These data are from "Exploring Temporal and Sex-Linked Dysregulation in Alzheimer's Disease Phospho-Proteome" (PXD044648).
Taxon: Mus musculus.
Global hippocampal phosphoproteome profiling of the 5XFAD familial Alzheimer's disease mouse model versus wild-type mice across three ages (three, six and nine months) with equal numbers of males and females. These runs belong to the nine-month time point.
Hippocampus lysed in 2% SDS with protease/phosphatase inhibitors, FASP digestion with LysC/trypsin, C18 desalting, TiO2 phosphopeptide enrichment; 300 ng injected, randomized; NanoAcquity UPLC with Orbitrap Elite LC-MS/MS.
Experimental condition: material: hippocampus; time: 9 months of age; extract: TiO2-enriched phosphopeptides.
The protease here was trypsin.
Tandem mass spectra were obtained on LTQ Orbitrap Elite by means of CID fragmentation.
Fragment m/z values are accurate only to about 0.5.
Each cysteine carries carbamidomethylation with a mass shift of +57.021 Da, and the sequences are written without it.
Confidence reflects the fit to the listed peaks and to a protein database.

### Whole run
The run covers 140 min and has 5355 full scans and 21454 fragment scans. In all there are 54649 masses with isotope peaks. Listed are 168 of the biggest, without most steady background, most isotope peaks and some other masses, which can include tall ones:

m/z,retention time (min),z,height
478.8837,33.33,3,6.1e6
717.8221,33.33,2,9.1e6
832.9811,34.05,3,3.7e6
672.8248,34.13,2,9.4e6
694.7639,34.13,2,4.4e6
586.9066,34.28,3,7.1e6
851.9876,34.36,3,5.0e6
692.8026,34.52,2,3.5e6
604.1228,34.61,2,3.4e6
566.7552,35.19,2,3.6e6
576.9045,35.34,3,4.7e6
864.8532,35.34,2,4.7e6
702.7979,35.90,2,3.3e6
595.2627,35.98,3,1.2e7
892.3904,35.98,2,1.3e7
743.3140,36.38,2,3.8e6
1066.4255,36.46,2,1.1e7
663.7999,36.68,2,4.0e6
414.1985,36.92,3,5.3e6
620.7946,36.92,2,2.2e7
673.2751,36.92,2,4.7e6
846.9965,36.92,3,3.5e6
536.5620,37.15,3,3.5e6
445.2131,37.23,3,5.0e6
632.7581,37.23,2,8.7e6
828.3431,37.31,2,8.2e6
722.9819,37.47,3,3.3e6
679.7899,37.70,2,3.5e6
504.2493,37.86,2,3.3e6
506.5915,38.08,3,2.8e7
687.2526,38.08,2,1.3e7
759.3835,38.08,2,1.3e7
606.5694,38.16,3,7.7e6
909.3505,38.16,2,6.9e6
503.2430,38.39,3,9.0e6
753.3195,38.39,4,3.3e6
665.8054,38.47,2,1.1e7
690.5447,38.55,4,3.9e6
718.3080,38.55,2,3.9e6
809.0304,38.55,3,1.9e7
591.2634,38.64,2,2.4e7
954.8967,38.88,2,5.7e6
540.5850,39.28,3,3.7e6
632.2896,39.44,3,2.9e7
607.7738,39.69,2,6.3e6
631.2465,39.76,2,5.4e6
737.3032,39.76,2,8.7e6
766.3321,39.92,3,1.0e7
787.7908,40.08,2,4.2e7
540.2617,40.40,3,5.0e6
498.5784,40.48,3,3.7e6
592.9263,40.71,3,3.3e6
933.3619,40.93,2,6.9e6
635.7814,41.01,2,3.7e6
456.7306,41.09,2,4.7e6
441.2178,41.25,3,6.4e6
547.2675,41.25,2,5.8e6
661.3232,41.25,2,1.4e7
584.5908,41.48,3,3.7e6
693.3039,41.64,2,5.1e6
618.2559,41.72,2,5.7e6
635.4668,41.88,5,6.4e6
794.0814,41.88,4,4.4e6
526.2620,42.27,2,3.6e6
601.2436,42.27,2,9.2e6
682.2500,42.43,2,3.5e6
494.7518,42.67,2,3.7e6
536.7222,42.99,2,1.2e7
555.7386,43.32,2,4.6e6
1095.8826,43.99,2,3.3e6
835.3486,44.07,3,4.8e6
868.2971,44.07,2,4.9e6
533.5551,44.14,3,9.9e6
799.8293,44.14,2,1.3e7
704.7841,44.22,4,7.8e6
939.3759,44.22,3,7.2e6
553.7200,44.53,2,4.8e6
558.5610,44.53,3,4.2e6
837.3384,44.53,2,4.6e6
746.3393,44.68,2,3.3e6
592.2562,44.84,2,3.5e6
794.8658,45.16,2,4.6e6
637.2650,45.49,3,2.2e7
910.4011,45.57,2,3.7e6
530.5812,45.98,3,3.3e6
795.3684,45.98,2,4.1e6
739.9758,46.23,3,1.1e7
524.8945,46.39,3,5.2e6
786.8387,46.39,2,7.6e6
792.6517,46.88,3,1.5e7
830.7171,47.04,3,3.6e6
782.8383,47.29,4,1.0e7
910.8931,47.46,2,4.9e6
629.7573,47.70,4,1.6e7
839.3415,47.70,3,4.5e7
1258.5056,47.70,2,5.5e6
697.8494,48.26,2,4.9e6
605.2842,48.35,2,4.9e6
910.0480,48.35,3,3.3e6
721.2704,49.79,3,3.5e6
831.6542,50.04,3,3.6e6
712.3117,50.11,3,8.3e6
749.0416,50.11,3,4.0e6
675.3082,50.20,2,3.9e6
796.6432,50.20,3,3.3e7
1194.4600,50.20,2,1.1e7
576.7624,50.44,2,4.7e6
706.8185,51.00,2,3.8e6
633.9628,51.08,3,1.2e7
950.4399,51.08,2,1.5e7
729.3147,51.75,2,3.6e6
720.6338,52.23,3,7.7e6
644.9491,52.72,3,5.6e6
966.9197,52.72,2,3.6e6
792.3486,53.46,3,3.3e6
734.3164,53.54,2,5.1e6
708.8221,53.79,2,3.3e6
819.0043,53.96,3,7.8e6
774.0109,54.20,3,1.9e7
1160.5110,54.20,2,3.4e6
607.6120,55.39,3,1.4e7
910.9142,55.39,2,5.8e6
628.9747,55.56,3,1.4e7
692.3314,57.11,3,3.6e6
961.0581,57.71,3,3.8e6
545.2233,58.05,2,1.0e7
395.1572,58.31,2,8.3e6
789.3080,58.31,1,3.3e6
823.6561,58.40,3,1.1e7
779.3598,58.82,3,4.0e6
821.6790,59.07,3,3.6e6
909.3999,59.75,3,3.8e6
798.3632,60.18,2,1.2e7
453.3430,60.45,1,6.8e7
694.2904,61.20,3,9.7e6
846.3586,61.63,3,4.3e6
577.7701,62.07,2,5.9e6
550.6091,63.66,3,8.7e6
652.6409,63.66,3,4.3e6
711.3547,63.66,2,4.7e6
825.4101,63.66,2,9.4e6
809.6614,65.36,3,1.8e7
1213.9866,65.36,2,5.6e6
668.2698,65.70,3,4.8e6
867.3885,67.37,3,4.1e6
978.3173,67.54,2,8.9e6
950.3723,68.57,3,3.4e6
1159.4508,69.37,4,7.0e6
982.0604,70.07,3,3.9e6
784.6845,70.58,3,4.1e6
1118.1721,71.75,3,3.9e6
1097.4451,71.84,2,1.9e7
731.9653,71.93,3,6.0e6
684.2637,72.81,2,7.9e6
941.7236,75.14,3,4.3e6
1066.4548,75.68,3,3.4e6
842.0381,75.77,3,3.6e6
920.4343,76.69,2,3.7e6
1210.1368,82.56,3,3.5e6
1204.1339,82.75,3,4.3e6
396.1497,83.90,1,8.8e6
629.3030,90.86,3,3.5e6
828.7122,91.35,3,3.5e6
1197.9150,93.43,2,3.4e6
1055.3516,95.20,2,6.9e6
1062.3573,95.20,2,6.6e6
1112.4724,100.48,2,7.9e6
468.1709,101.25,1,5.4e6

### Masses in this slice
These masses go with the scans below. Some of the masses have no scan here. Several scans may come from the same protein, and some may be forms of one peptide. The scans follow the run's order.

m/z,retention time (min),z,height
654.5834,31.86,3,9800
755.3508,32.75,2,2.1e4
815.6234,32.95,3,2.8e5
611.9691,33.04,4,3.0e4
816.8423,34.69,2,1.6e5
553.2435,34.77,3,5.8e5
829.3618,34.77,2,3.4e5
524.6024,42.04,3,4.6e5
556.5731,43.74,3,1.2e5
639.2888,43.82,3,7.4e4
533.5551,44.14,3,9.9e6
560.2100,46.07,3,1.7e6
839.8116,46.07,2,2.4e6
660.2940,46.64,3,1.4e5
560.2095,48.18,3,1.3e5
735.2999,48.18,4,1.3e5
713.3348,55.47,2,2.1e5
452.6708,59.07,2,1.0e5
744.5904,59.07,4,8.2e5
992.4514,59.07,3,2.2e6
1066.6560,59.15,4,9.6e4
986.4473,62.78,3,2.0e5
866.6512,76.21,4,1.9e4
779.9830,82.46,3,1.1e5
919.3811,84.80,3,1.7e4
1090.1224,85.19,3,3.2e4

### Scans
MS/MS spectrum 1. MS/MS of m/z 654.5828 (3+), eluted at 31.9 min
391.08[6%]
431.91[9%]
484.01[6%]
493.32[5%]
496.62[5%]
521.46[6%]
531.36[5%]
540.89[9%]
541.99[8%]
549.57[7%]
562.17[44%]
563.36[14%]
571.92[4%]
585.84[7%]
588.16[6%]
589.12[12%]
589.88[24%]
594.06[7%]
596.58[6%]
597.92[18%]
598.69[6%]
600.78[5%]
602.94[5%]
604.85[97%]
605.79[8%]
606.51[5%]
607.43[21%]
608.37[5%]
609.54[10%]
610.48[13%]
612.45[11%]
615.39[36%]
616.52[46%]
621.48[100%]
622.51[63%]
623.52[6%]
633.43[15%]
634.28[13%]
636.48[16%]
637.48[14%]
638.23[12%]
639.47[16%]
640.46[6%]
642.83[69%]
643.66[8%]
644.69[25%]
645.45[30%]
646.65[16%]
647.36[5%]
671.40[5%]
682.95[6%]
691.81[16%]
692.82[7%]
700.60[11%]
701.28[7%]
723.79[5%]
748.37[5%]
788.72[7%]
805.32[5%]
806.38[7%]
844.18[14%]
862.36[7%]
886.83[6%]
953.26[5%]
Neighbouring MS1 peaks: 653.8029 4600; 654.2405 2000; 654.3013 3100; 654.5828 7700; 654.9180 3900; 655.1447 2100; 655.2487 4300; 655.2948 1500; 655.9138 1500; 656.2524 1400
Peak labels: 391.08: y3 +DTR, 562.17: y5 +GN, 633.43: y6 +A, 748.37: y7 +D, 805.32: y8 +G, 862.36: y9 +G, 431.91: y9^2, 700.60: b13^2, 616.52: b12-H3PO4^2, 691.81: b13-H2O^2, 563.36: y5 13C
Matches:
* EEENKS(+79.97)SSEGGDAGNDTR - possible, 45%
* EEENKSS(+79.97)SEGGDAGNDTR - unlikely, 30%
* EEENKSSS(+79.97)EGGDAGNDTR - unlikely, 15%

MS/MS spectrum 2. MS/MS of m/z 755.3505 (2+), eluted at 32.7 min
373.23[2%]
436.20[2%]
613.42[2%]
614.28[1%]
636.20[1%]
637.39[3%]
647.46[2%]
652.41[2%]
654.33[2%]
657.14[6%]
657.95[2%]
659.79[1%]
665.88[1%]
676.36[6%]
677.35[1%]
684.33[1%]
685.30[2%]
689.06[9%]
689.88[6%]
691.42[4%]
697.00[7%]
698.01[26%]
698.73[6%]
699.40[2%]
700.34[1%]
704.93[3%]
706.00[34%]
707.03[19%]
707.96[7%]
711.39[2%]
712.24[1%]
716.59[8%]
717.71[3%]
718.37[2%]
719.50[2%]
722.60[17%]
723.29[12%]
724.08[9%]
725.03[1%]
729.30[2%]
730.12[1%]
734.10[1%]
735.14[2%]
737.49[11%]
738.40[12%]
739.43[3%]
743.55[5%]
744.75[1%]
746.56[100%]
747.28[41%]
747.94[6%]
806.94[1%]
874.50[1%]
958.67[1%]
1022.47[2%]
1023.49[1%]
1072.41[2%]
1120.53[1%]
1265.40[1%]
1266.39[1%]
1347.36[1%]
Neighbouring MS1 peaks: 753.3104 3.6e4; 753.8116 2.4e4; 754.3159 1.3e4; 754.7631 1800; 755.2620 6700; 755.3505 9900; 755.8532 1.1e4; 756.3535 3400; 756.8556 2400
Peak labels: none
Matches: none found

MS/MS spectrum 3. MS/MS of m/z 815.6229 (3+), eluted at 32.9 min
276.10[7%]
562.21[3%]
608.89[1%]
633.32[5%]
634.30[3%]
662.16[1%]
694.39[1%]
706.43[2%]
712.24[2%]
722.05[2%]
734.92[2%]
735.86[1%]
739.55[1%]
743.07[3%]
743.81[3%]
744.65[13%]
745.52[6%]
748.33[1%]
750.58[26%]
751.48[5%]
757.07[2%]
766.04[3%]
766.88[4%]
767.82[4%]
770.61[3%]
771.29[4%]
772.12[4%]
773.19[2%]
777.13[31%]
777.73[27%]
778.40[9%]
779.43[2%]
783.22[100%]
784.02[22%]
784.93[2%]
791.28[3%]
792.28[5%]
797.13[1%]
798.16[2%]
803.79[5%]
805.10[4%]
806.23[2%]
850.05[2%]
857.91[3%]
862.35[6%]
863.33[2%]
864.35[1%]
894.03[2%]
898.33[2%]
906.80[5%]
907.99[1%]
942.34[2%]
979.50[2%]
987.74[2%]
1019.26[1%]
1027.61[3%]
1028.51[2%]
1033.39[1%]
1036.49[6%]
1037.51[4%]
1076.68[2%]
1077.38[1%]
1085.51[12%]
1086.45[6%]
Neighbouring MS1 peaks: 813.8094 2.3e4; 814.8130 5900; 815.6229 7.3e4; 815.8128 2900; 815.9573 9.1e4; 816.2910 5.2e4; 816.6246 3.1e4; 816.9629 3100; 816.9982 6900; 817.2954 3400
Peak labels: 562.21: y5, 633.32: y6 +A, 862.35: y9 +GGD, 777.13: y20^3, 791.28: b6, 792.28: b12^2, 906.80: b15^2 +GGD, 942.34: b16^2 +A, 744.65: y20-H3PO4^3, 857.91: b15-H3PO4^2, 1085.51: y19^2 or b19^2, 783.22: prec-H3PO4^3, 634.30: y6 13C, 863.33: y9 13C
Matches:
* DCKEEENKS(+79.97)S(+79.97)SEGGDAGNDTR - possible, 40%
* DCKEEENKS(+79.97)SS(+79.97)EGGDAGNDTR - unlikely, 30%
* DCKEEENKSS(+79.97)S(+79.97)EGGDAGNDTR - unlikely, 25%

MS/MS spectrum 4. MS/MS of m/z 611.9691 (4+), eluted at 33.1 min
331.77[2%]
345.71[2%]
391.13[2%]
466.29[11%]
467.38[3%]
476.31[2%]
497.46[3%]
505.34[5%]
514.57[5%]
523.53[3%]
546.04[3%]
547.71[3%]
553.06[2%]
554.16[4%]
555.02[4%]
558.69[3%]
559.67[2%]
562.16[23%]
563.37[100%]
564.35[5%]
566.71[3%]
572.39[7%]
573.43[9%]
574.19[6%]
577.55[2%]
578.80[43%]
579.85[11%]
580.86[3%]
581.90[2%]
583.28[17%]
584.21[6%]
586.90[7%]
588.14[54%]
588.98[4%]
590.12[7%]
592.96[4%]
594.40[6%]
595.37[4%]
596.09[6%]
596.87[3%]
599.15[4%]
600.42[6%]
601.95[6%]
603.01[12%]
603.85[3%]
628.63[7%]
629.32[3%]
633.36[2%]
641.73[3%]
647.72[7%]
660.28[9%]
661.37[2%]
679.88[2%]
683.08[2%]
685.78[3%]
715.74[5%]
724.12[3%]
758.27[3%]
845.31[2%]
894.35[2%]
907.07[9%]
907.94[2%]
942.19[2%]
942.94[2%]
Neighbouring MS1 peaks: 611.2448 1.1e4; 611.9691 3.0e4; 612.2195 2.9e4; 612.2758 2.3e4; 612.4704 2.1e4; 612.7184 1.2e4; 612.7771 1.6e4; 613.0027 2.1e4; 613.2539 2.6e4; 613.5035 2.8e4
Peak labels: 391.13: y3 +DTR, 562.16: y5 +GN, 633.36: y6 +A, 907.07: b15^2
Matches:
* DCKEEENKS(+79.97)SS(+79.97)EGGDAGNDTR - possible, 50%
* DCKEEENKSS(+79.97)S(+79.97)EGGDAGNDTR - unlikely, 30%
* DCKEEENKS(+79.97)S(+79.97)SEGGDAGNDTR - unlikely, 15%

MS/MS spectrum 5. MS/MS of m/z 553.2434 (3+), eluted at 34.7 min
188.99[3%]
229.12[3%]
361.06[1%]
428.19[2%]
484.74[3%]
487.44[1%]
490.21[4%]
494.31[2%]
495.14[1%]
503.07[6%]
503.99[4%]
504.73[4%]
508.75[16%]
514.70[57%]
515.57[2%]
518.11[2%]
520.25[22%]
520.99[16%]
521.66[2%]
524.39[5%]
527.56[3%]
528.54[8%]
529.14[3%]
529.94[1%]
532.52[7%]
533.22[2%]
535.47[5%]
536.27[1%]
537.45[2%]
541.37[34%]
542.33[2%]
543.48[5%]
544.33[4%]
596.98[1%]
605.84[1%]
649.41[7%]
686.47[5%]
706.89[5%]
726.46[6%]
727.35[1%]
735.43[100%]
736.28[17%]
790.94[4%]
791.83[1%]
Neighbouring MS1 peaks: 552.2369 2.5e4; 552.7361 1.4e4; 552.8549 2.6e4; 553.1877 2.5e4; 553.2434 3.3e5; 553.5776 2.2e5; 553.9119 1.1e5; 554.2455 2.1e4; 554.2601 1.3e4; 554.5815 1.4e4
Peak labels: 541.37: y10^2, 649.41: y12^2 +SQ, 706.89: y13^2 +D, 735.43: y14^2 +G, 188.99: b2 +ST, 686.47: y14-H3PO4^2, 508.75: b11-H3PO4^2, 520.99: prec-H3PO4^3
Matches:
* STGDSQNLGSS(+79.97)SPGRK - unlikely, 35%
* STGDSQNLGS(+79.97)SSPGRK - unlikely, 35%
* STGDSQNLGSSS(+79.97)PGRK - unlikely, 30%

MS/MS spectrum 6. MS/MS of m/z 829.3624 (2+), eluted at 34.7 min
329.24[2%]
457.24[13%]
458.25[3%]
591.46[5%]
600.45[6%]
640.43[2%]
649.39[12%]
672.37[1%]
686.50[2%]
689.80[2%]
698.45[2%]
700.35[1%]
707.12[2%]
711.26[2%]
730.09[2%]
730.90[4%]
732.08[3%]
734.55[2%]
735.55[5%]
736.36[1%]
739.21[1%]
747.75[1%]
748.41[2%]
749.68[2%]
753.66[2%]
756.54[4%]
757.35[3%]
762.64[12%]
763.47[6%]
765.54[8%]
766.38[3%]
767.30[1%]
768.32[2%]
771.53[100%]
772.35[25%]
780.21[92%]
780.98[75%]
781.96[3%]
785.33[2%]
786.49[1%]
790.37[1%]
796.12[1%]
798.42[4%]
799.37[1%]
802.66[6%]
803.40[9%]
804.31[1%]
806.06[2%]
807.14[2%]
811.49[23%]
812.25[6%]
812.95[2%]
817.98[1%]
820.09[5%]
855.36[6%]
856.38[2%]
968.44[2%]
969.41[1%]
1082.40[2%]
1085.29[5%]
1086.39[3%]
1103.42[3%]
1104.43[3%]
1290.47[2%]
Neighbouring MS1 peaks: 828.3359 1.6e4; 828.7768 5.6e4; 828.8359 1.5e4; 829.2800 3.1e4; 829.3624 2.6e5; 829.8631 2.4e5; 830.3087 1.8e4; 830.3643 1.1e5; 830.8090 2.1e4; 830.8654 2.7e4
Peak labels: 457.24: y4, 798.42: y7 +SSS(+79.97), 855.36: y8 +G, 649.39: y12^2, 735.55: y14^2 +GD, 803.40: b8, 700.35: y7-H3PO4, 600.45: y12-H3PO4^2, 686.50: y14-H3PO4^2, 1103.42: b12-H3PO4, 780.21: prec-H3PO4^2, 458.25: y4 13C, 799.37: y7 13C, 804.31: b8 13C, 856.38: y8 13C, 1104.43: b12-H3PO4 13C
Matches:
* STGDSQNLGSSS(+79.97)PGRK - probable, 90%
* STGDSQNLGSS(+79.97)SPGRK - unlikely, 5%

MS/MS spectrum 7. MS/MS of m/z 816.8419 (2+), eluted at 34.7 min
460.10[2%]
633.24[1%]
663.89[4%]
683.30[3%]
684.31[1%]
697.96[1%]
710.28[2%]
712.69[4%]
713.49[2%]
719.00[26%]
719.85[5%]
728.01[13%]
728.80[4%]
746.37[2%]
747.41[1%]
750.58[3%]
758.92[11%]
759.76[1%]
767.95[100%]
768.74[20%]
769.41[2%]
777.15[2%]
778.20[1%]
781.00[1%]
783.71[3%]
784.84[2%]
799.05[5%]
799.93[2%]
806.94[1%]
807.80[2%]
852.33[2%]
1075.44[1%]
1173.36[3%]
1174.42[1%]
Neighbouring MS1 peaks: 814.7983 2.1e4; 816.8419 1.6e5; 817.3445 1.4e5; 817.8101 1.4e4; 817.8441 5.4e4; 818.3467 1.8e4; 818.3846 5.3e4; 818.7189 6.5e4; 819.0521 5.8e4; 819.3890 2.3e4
Peak labels: 852.33: y7, 1173.36: y10 +PGS(+79.97), 712.69: y13^2 +GGH, 1075.44: y10-H3PO4, 663.89: y13-H3PO4^2, 683.30: b8-H3PO4, 767.95: prec-H3PO4^2, 684.31: b8-H3PO4 13C, 1174.42: y10 13C
Matches:
* AHGGHPGS(+79.97)PRGSLS(+79.97)R - possible, 45%
* AHGGHPGS(+79.97)PRGS(+79.97)LSR - possible, 45%

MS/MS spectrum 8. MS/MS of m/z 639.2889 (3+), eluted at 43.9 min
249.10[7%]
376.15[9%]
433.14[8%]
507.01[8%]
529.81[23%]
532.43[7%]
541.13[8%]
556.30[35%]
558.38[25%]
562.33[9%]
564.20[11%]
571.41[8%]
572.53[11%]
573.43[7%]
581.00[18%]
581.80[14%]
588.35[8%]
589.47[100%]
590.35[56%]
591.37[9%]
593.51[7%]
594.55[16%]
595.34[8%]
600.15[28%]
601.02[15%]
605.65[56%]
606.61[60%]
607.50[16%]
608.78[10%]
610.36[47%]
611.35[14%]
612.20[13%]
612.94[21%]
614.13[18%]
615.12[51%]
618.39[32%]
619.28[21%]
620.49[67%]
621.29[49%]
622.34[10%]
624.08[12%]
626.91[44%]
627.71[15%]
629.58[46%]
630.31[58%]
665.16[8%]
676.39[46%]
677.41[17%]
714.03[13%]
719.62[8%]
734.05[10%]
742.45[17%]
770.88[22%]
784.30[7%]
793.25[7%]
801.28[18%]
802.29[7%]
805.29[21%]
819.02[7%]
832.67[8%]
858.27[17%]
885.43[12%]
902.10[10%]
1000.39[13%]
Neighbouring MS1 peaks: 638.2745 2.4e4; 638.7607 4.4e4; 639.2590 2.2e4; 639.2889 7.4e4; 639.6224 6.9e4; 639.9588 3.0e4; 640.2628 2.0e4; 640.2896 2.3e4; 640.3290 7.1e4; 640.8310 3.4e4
Peak labels: 376.15: y3 +TQK, 433.14: y4 +G, 562.33: y5 +E, 676.39: y7 +GG, 805.29: y8 +E, 529.81: y11^2 +PGV, 558.38: y12^2 +G, 801.28: b7, 858.27: b8 +G, 556.30: b11^2 +PGV, 742.45: b15^2, 770.88: b16^2 +G, 885.43: b18^2 +TQ, 784.30: b7-NH3, 600.15: b5-NH3 or b13-H3PO4^2, 606.61: prec-H3PO4^3, 677.41: y7 13C, 802.29: b7 13C
Matches:
* HPS(+79.97)SQLAGPGVEGGEGTQK - possible, 50%
* HPSS(+79.97)QLAGPGVEGGEGTQK - possible, 50%

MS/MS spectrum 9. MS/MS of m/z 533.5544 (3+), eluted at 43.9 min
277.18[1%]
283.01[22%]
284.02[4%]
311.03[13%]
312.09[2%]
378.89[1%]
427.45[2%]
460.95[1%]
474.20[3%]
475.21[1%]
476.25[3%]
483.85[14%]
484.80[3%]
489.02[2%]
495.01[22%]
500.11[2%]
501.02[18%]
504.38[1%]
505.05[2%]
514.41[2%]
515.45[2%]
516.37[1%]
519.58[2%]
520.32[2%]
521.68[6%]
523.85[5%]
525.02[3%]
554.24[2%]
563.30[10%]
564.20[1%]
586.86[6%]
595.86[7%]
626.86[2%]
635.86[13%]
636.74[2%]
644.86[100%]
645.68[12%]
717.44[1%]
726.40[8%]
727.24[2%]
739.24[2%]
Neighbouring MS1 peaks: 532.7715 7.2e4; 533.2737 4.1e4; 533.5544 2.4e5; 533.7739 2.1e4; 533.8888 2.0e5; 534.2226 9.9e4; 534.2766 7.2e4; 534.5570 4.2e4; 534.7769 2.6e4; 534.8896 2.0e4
Peak labels: 476.25: y9^2, 644.86: y12^2 +YSS, 726.40: y13^2 +Y, 311.03: b2 +FY, 474.20: b3 +Y, 427.45: y9-H3PO4^2, 595.86: y12-H3PO4^2, 635.86: y12-H2O^2, 283.01: a2, 563.30: y11^2 or b10-H2O^2, 501.02: prec-H3PO4^3, 475.21: b3 13C
Matches:
* FYYSSGSSS(+79.97)PTHAK - possible, 55%
* FYYSSGS(+79.97)SSPTHAK - unlikely, 25%
* FYYSSGSS(+79.97)SPTHAK - unlikely, 10%

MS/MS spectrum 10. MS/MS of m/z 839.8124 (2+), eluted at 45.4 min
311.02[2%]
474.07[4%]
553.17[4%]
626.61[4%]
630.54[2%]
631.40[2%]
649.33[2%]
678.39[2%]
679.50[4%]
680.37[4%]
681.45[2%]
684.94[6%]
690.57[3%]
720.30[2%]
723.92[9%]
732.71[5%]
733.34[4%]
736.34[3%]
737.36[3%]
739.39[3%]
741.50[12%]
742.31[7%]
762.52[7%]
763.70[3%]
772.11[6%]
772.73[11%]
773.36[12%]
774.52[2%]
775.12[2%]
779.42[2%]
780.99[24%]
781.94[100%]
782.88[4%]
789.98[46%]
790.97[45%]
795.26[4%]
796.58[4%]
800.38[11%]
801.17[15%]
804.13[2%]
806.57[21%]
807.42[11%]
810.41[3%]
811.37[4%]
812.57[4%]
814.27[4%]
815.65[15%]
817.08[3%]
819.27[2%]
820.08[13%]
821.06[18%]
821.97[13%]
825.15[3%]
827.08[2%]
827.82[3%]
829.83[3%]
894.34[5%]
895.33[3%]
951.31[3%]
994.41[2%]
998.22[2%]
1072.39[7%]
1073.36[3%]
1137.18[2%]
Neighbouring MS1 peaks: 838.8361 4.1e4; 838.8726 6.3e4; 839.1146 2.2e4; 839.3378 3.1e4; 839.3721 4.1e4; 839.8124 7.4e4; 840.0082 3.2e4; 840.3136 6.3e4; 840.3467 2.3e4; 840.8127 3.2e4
Peak labels: 553.17: y5, 720.30: y6 +S(+79.97), 894.34: y8 +SS, 951.31: y9 +G, 311.02: b2 +FY, 474.07: b3 +Y, 796.58: y8-H3PO4, 895.33: y8 13C
Matches:
* FYYS(+79.97)SGSSS(+79.97)PTHAK - possible, 55%
* FYYSS(+79.97)GSSS(+79.97)PTHAK - unlikely, 35%

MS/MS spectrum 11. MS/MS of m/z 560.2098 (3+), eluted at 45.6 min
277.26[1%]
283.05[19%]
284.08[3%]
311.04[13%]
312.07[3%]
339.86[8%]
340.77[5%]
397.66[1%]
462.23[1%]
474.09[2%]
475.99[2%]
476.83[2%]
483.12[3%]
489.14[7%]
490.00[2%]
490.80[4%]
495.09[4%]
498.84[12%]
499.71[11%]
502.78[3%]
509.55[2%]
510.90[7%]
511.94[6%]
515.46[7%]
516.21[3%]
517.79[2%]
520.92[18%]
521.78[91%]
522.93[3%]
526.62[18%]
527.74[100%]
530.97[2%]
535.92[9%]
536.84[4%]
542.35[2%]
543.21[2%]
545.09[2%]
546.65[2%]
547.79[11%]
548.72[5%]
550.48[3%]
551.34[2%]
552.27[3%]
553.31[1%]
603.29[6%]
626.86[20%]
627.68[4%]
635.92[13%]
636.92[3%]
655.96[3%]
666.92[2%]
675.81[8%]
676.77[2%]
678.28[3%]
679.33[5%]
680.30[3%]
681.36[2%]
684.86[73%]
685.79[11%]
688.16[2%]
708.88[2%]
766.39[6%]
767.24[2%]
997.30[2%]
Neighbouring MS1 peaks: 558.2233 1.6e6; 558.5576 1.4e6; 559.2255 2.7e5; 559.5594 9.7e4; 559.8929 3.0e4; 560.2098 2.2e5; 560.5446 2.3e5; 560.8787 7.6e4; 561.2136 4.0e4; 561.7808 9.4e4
Peak labels: 516.21: y9^2, 684.86: y12^2 +YSS, 766.39: y13^2 +Y, 311.04: b2 +FY, 474.09: b3 +Y, 510.90: y10-H3PO4^2, 635.92: y12-H3PO4^2, 675.81: y12-H2O^2, 283.05: a2, 527.74: prec-H3PO4^3
Matches:
* FYYSSGS(+79.97)SS(+79.97)PTHAK - unlikely, 30%
* FYYSS(+79.97)GSSS(+79.97)PTHAK - unlikely, 25%
* FYYSSGSS(+79.97)S(+79.97)PTHAK - unlikely, 15%
* FYYS(+79.97)SGSSS(+79.97)PTHAK - unlikely, 10%

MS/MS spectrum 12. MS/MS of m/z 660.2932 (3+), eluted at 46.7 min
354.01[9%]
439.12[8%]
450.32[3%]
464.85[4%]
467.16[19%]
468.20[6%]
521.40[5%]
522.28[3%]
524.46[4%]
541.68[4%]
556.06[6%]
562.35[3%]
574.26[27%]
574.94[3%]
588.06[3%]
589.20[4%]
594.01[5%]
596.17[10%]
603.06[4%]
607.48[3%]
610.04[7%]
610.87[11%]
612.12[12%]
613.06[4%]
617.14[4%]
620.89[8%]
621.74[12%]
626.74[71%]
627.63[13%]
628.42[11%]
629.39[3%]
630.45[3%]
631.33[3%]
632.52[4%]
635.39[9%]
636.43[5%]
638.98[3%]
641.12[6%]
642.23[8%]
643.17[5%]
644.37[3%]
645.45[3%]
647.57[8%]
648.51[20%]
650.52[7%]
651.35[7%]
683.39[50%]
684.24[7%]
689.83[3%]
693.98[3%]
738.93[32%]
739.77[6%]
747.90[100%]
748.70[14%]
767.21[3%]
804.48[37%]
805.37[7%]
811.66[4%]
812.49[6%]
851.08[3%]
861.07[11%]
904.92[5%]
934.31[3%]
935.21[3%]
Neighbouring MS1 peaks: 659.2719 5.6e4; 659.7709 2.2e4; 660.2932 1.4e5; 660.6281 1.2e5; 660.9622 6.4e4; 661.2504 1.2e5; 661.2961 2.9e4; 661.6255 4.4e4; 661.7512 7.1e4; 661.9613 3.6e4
Peak labels: 626.74: y10^2, 683.39: y11^2 +N, 747.90: y12^2 +E, 861.07: y14^2 +LL, 738.93: y12-H2O^2, 467.16: b4-H2O, 596.17: b5-H2O, 804.48: y13^2 or b13^2, 468.20: b4-H2O 13C
Matches:
* EELLENEDEQNS(+79.97)PPKK - likely, 80%

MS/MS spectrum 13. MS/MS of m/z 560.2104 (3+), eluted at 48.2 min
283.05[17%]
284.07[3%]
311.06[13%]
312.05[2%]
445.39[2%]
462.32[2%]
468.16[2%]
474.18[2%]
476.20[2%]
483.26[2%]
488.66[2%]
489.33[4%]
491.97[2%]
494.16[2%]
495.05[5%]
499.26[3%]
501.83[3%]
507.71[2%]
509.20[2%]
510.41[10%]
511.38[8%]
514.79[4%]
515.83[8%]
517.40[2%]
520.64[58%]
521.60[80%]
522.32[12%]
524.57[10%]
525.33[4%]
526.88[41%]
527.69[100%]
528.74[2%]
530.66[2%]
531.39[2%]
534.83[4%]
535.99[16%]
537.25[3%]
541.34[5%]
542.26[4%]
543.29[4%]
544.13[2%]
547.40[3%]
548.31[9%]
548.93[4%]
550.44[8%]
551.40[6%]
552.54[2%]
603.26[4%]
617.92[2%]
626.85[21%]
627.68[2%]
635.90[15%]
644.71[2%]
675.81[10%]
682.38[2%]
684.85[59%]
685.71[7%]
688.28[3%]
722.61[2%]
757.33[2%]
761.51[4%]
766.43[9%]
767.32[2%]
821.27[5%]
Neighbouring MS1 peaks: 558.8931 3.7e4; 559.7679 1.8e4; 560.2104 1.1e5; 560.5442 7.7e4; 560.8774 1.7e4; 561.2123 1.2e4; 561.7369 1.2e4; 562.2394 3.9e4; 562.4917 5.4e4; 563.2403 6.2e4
Peak labels: 476.20: y9^2, 684.85: y12^2 +YSS(+79.97), 766.43: y13^2 +Y, 311.06: b2 +FY, 474.18: b3 +Y, 635.90: y12-H3PO4^2, 675.81: y12-H2O^2, 682.38: b12-H3PO4^2, 283.05: a2, 527.69: prec-H3PO4^3
Matches:
* FYYSS(+79.97)GSSS(+79.97)PTHAK - unlikely, 30%
* FYYS(+79.97)SGSSS(+79.97)PTHAK - unlikely, 20%
* FYYSSGS(+79.97)SS(+79.97)PTHAK - unlikely, 10%
* FYYSSGSS(+79.97)S(+79.97)PTHAK - unlikely, 5%

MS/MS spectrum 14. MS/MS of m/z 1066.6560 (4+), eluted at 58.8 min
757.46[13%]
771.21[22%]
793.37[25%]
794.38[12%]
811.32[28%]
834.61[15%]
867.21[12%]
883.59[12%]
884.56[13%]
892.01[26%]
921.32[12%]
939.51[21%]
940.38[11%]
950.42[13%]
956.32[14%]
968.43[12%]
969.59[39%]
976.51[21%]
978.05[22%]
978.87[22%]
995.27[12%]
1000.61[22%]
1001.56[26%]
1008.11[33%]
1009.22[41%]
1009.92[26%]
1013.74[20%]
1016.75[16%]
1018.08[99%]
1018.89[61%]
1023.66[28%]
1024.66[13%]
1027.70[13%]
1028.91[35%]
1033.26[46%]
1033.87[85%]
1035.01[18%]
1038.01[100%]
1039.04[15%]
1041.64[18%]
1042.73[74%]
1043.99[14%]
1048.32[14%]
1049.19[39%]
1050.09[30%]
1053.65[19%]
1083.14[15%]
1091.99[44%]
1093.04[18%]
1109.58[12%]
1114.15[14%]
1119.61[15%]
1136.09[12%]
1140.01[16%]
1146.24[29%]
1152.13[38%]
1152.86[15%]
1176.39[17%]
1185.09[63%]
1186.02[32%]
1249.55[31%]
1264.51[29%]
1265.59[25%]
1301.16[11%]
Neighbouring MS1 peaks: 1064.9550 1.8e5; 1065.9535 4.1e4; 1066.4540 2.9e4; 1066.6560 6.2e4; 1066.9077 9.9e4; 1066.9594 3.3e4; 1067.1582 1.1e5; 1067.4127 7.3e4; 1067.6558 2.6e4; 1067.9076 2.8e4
Peak labels: 1091.99: y20^2, 1185.09: y22^2 +GE, 1249.55: y23^2 +E, 1152.13: y31^3, 811.32: b7, 939.51: b8 +Q, 793.37: b7-H2O, 794.38: b7-H2O 13C, 940.38: b8 13C
Matches:
* FTGYQTIQQQSSS(+79.97)ETEGEGGNTADAS(+79.97)S(+79.97)EEEGDRVEDGK - unlikely, 20%
* FTGYQTIQQQSS(+79.97)SETEGEGGNTADAS(+79.97)S(+79.97)EEEGDRVEDGK - unlikely, 15%
* FTGYQTIQQQS(+79.97)SSETEGEGGNTADAS(+79.97)S(+79.97)EEEGDRVEDGK - unlikely, 15%
* FTGYQTIQQQSSS(+79.97)ETEGEGGNT(+79.97)ADASS(+79.97)EEEGDRVEDGK - unlikely, 5%

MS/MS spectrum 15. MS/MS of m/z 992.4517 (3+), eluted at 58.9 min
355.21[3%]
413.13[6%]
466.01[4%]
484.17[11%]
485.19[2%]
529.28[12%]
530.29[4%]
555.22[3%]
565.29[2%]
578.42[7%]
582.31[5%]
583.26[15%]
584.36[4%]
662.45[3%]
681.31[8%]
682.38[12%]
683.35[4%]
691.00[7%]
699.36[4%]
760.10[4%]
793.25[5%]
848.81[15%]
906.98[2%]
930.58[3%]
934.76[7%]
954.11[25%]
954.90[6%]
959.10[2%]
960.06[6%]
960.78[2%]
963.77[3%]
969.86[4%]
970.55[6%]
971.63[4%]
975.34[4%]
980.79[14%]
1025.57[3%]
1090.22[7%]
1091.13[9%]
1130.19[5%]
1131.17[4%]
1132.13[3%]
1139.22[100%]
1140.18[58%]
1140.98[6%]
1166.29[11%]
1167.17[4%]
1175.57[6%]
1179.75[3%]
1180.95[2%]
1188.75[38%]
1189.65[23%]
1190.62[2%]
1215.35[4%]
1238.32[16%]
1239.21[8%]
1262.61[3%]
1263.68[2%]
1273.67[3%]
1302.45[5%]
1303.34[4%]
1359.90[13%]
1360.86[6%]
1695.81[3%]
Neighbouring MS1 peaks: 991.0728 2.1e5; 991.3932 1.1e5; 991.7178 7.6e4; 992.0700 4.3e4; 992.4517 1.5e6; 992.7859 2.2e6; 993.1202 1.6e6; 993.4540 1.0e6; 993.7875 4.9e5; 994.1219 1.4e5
Peak labels: 930.58: y8, 578.42: y10^2 +PQ, 662.45: y12^2 +PA, 691.00: y13^2 +G, 1695.81: y16 +GEE, 848.81: y16^2, 969.86: y19^2 +AGD, 1139.22: y22^2 +PLQ, 1188.75: y23^2 +V, 1238.32: y24^2 +V, 1273.67: y25^2 +A, 1302.45: y26^2 +G, 1359.90: y27^2 +N(+0.98), 699.36: b7, 529.28: y10-H3PO4^2, 1090.22: y22-H3PO4^2, 355.21: b3-H2O, 413.13: b4-NH3, 484.17: b5-NH3, 582.31: b6-H2O, 681.31: b7-H2O, 682.38: b7-NH3, 1262.61: b13-H2O, 583.26: b6-NH3 or b12^2, 485.19: b5-NH3 13C, 683.35: b7-NH3 13C
Matches:
* QEN(+0.98)GAVVPLQAGDGEEGPAPQPHSPPST(+79.97)K - probable, 90%

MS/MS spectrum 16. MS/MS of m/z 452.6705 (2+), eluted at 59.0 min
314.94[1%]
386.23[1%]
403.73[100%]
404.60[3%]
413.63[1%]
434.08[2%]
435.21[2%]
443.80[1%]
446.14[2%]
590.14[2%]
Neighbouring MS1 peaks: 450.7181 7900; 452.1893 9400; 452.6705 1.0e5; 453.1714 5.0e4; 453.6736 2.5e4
Peak labels: 590.14: y5, 403.73: prec-H3PO4^2
Matches:
* M(+15.99)S(+79.97)RSGDR - probable, 85%
* M(+15.99)SRS(+79.97)GDR - unlikely, 5%

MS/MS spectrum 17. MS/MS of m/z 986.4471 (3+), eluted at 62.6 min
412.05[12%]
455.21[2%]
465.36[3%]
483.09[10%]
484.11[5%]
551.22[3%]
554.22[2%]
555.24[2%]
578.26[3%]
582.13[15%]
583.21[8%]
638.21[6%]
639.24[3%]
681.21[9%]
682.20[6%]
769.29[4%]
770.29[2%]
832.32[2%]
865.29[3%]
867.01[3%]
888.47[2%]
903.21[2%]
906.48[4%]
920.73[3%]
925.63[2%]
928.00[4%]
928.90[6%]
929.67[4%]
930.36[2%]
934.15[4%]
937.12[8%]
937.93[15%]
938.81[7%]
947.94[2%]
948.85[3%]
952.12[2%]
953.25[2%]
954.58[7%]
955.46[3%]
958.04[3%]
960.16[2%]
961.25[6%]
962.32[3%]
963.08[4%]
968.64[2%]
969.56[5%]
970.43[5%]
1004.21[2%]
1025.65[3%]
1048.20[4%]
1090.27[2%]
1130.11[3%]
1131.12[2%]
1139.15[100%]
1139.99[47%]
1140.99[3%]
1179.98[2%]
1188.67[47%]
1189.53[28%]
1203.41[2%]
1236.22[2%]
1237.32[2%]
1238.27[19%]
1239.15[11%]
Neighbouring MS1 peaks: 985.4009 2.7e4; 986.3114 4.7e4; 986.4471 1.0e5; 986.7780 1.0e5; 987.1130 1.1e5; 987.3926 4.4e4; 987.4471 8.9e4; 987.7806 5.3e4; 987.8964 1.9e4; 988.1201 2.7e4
Compared with scan 15, this peptide measures about 18.01 Da lighter. The peaks in common include scan 15's y8, y22^2, y23^2 and y24^2. Shifted by that mass: that scan's b7 to 681.21.
Peak labels: 930.36: y8, 1139.15: y22^2, 1188.67: y23^2 +V, 1238.27: y24^2 +V, 412.05: b4, 483.09: b5 +A, 582.13: b6 +V, 681.21: b7 +V, 832.32: y8-H3PO4
Matches:
* (-17.03)-QENGAVVPLQAGDGEEGPAPQPHS(+79.97)PPSTK - likely, 70%
* (-17.03)-QENGAVVPLQAGDGEEGPAPQPHSPPS(+79.97)TK - unlikely, 15%
* (-17.03)-QENGAVVPLQAGDGEEGPAPQPHSPPST(+79.97)K - unlikely, 5%

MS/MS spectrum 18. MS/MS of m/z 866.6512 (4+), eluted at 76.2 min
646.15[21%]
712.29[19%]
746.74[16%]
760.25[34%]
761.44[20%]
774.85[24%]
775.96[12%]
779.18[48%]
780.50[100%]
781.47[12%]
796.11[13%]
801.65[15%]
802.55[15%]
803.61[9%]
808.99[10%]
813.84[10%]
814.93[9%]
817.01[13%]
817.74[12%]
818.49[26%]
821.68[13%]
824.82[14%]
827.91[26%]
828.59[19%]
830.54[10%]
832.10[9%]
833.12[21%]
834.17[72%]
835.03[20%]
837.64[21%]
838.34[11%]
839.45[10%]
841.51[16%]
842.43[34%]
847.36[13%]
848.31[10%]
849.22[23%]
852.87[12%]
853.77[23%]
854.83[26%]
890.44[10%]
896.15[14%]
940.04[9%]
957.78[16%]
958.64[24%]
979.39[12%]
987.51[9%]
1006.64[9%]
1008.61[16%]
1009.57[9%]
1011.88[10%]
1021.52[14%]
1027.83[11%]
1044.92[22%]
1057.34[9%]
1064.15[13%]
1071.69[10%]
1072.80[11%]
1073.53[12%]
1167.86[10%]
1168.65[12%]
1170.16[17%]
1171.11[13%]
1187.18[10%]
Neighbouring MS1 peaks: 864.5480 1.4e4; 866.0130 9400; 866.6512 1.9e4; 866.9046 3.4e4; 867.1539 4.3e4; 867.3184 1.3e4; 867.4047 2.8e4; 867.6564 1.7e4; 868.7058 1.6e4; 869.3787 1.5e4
Peak labels: 646.15: y6, 760.25: y7 +N, 1073.53: y10 +LSL, 1008.61: y19^2, 712.29: b7, 842.43: prec-H3PO4^4, 761.44: y7 13C
Matches:
* AELAPETTET(+79.97)PVETPETVQATDLSLNPEEGSK - possible, 60%
* AELAPETT(+79.97)ETPVETPETVQATDLSLNPEEGSK - unlikely, 15%
* AELAPETTETPVET(+79.97)PETVQATDLSLNPEEGSK - unlikely, 10%
* AELAPET(+79.97)TETPVETPETVQATDLSLNPEEGSK - unlikely, 5%

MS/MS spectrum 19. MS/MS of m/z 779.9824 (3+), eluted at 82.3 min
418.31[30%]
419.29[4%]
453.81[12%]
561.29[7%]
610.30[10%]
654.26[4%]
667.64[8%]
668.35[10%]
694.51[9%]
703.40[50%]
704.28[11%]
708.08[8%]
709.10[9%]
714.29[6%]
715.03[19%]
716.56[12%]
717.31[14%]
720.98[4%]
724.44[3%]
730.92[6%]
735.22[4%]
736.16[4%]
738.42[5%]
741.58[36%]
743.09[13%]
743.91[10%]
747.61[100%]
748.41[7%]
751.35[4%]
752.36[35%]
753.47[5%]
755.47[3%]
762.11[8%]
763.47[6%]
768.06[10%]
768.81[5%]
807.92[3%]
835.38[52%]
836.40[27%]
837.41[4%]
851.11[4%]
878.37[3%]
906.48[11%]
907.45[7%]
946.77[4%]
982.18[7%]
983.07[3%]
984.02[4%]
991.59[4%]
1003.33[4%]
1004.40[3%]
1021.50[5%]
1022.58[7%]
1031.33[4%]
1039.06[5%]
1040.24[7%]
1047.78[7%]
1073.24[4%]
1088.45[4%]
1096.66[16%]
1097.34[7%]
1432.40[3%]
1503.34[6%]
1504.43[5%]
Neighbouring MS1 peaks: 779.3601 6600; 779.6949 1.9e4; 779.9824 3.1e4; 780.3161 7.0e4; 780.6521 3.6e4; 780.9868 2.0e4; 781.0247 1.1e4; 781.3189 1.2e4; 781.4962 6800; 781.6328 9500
Peak labels: 738.42: y6, 835.38: y7 +P, 418.31: y7^2, 906.48: y8 +A, 1021.50: y9 +D, 668.35: y11^2 +S(+79.97)F, 1003.33: b8, 1432.40: b11 +S(+79.97)FD, 1503.34: b12 +A, 752.36: b12^2, 1096.66: b18^2, 610.30: b10-H3PO4^2, 667.64: b11-H3PO4^2, 703.40: b12-H3PO4^2, 1047.78: b18-H3PO4^2, 747.61: prec-H3PO4^3, 836.40: y7 13C, 907.45: y8 13C, 1504.43: b12 13C
Matches:
* HYTVGS(+79.97)YDS(+79.97)FDAPSDYIIK - possible, 40%
* HYT(+79.97)VGSYDS(+79.97)FDAPSDYIIK - unlikely, 25%
* HY(+79.97)TVGSYDS(+79.97)FDAPSDYIIK - unlikely, 10%
* HYTVGSY(+79.97)DS(+79.97)FDAPSDYIIK - unlikely, 5%

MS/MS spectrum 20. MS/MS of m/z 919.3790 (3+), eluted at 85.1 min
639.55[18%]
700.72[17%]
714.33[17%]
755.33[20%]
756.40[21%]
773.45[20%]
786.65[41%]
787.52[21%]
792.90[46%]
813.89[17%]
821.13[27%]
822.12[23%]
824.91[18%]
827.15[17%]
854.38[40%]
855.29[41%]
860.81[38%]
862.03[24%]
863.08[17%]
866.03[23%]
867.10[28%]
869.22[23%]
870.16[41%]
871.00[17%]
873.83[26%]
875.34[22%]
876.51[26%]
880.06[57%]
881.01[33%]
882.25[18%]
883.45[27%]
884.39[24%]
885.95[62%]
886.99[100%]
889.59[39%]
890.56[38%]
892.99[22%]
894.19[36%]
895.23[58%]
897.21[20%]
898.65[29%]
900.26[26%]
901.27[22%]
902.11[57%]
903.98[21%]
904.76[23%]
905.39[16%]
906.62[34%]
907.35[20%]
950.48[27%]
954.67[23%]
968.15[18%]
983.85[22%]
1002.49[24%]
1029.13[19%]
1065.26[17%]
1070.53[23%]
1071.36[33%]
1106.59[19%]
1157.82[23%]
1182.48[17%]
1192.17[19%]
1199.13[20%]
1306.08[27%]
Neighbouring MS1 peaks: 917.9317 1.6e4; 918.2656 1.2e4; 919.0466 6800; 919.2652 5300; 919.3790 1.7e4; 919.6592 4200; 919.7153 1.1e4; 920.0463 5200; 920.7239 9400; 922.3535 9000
Peak labels: 854.38: y7, 902.11: y15^2, 1182.48: b10, 813.89: b14^2, 870.16: b15^2 +L, 756.40: y7-H3PO4, 886.99: prec-H3PO4^3
Matches:
* LENEGS(+79.97)DEDIETDVLYS(+79.97)PQMALK - possible, 40%
* LENEGSDEDIET(+79.97)DVLYS(+79.97)PQMALK - unlikely, 20%

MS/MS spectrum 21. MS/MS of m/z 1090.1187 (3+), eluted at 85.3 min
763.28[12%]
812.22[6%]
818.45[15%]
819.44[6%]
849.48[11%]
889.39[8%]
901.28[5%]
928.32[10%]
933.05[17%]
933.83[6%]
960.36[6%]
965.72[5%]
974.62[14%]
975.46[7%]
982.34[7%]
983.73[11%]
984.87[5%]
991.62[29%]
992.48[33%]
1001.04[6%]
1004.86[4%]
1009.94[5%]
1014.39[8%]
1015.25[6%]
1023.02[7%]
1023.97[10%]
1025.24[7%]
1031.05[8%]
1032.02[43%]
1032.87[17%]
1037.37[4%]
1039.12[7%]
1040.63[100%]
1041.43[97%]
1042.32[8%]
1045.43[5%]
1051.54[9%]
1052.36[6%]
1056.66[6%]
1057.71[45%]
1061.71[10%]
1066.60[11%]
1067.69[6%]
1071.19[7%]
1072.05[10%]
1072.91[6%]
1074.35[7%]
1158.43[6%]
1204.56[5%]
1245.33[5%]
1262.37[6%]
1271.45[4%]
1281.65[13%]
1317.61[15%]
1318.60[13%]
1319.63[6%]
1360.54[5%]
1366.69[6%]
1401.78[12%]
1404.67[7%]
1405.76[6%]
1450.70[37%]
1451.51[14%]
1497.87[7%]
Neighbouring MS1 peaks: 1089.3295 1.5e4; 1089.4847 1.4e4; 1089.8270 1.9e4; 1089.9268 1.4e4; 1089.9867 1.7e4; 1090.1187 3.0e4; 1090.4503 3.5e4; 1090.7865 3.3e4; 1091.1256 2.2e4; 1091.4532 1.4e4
Peak labels: 1158.43: y10, 849.48: y15^2, 933.05: y16^2 +S(+79.97), 1014.39: y17^2 +Y, 1281.65: y22^2, 1366.69: y24^2 +GL, 1450.70: y26^2 +PA, 1404.67: b14, 991.62: b19^2, 1039.12: y18-H3PO4^2, 1317.61: y24-H3PO4^2, 1071.19: b22-H3PO4^2, 1066.60: a12, 1401.78: y26-H3PO4^2 or y25^2, 1057.71: prec-H3PO4^3, 1405.76: b14 13C
Matches:
* AALIPAGLSDGQFYS(+79.97)PPESEAGS(+79.97)EEEAEEK - likely, 80%

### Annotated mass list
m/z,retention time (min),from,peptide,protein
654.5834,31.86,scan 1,EEENKS(+79.97)SSEGGDAGNDTR (site uncertain),Hdgfl3
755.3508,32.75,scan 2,unlabelled,-
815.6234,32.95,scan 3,DCKEEENKS(+79.97)S(+79.97)SEGGDAGNDTR (site uncertain),Hdgfl3
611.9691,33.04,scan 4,DCKEEENKS(+79.97)SS(+79.97)EGGDAGNDTR (site uncertain),Hdgfl3
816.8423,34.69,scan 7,AHGGHPGS(+79.97)PRGSLS(+79.97)R (site uncertain),Prrt2
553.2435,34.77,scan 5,STGDSQNLGSS(+79.97)SPGRK (site uncertain),Gas7
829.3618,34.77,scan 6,STGDSQNLGSSS(+79.97)PGRK (site uncertain),Gas7
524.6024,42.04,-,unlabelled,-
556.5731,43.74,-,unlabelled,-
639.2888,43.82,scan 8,HPS(+79.97)SQLAGPGVEGGEGTQK (site uncertain),Prrt2
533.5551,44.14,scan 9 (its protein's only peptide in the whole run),FYYSSGSSS(+79.97)PTHAK (site uncertain),Cldn11 (rests on one peptide)
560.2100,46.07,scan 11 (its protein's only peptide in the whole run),FYYSSGS(+79.97)SS(+79.97)PTHAK (only a guess),"Cldn11, if the peptide is right (rests on one peptide)"
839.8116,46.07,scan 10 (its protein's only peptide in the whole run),FYYS(+79.97)SGSSS(+79.97)PTHAK (site uncertain),Cldn11 (rests on one peptide)
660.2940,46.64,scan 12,EELLENEDEQNS(+79.97)PPKK (uncertain),"Pds5b, if the peptide is right"
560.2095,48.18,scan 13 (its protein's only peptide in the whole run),FYYSS(+79.97)GSSS(+79.97)PTHAK (only a guess),"Cldn11, if the peptide is right (rests on one peptide)"
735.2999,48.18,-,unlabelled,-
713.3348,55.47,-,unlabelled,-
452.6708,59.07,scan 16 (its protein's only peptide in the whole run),M(+15.99)S(+79.97)RSGDR (site uncertain),Klhl14 (rests on one peptide)
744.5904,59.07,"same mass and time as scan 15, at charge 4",QEN(+0.98)GAVVPLQAGDGEEGPAPQPHSPPST(+79.97)K,Prrt2
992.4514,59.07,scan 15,QEN(+0.98)GAVVPLQAGDGEEGPAPQPHSPPST(+79.97)K,Prrt2
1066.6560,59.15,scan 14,FTGYQTIQQQSSS(+79.97)ETEGEGGNTADAS(+79.97)S(+79.97)EEEGDRVEDGK (only a guess),"Hdgfl3, if the peptide is right"
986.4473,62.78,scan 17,(-17.03)-QENGAVVPLQAGDGEEGPAPQPHS(+79.97)PPSTK (site uncertain),Prrt2
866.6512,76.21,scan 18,AELAPETTET(+79.97)PVETPETVQATDLSLNPEEGSK (site uncertain),Prrt2
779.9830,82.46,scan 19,HYTVGS(+79.97)YDS(+79.97)FDAPSDYIIK (site uncertain),Shank1
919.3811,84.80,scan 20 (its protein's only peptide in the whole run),LENEGS(+79.97)DEDIETDVLYS(+79.97)PQMALK (only a guess),"Oga, if the peptide is right (rests on one peptide)"
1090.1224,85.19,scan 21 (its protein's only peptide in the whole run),AALIPAGLSDGQFYS(+79.97)PPESEAGS(+79.97)EEEAEEK (uncertain),"Stard3nl, if the peptide is right (rests on one peptide)"

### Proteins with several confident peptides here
- Scans 1, 3 and 4: 2 peptides of Hepatoma-derived growth factor-related protein 3 (Hdgfl3, Q9JMG7). These scans cover residues 169-189 of its 202 residues. Scan 14 may belong here too.
- Scans 7, 8, 15, 17 and 18: 4 peptides of Proline-rich transmembrane protein 2 (Prrt2, E9PUL5). These scans cover residues 65-96, 185-213 and 237-270 of its 346 residues.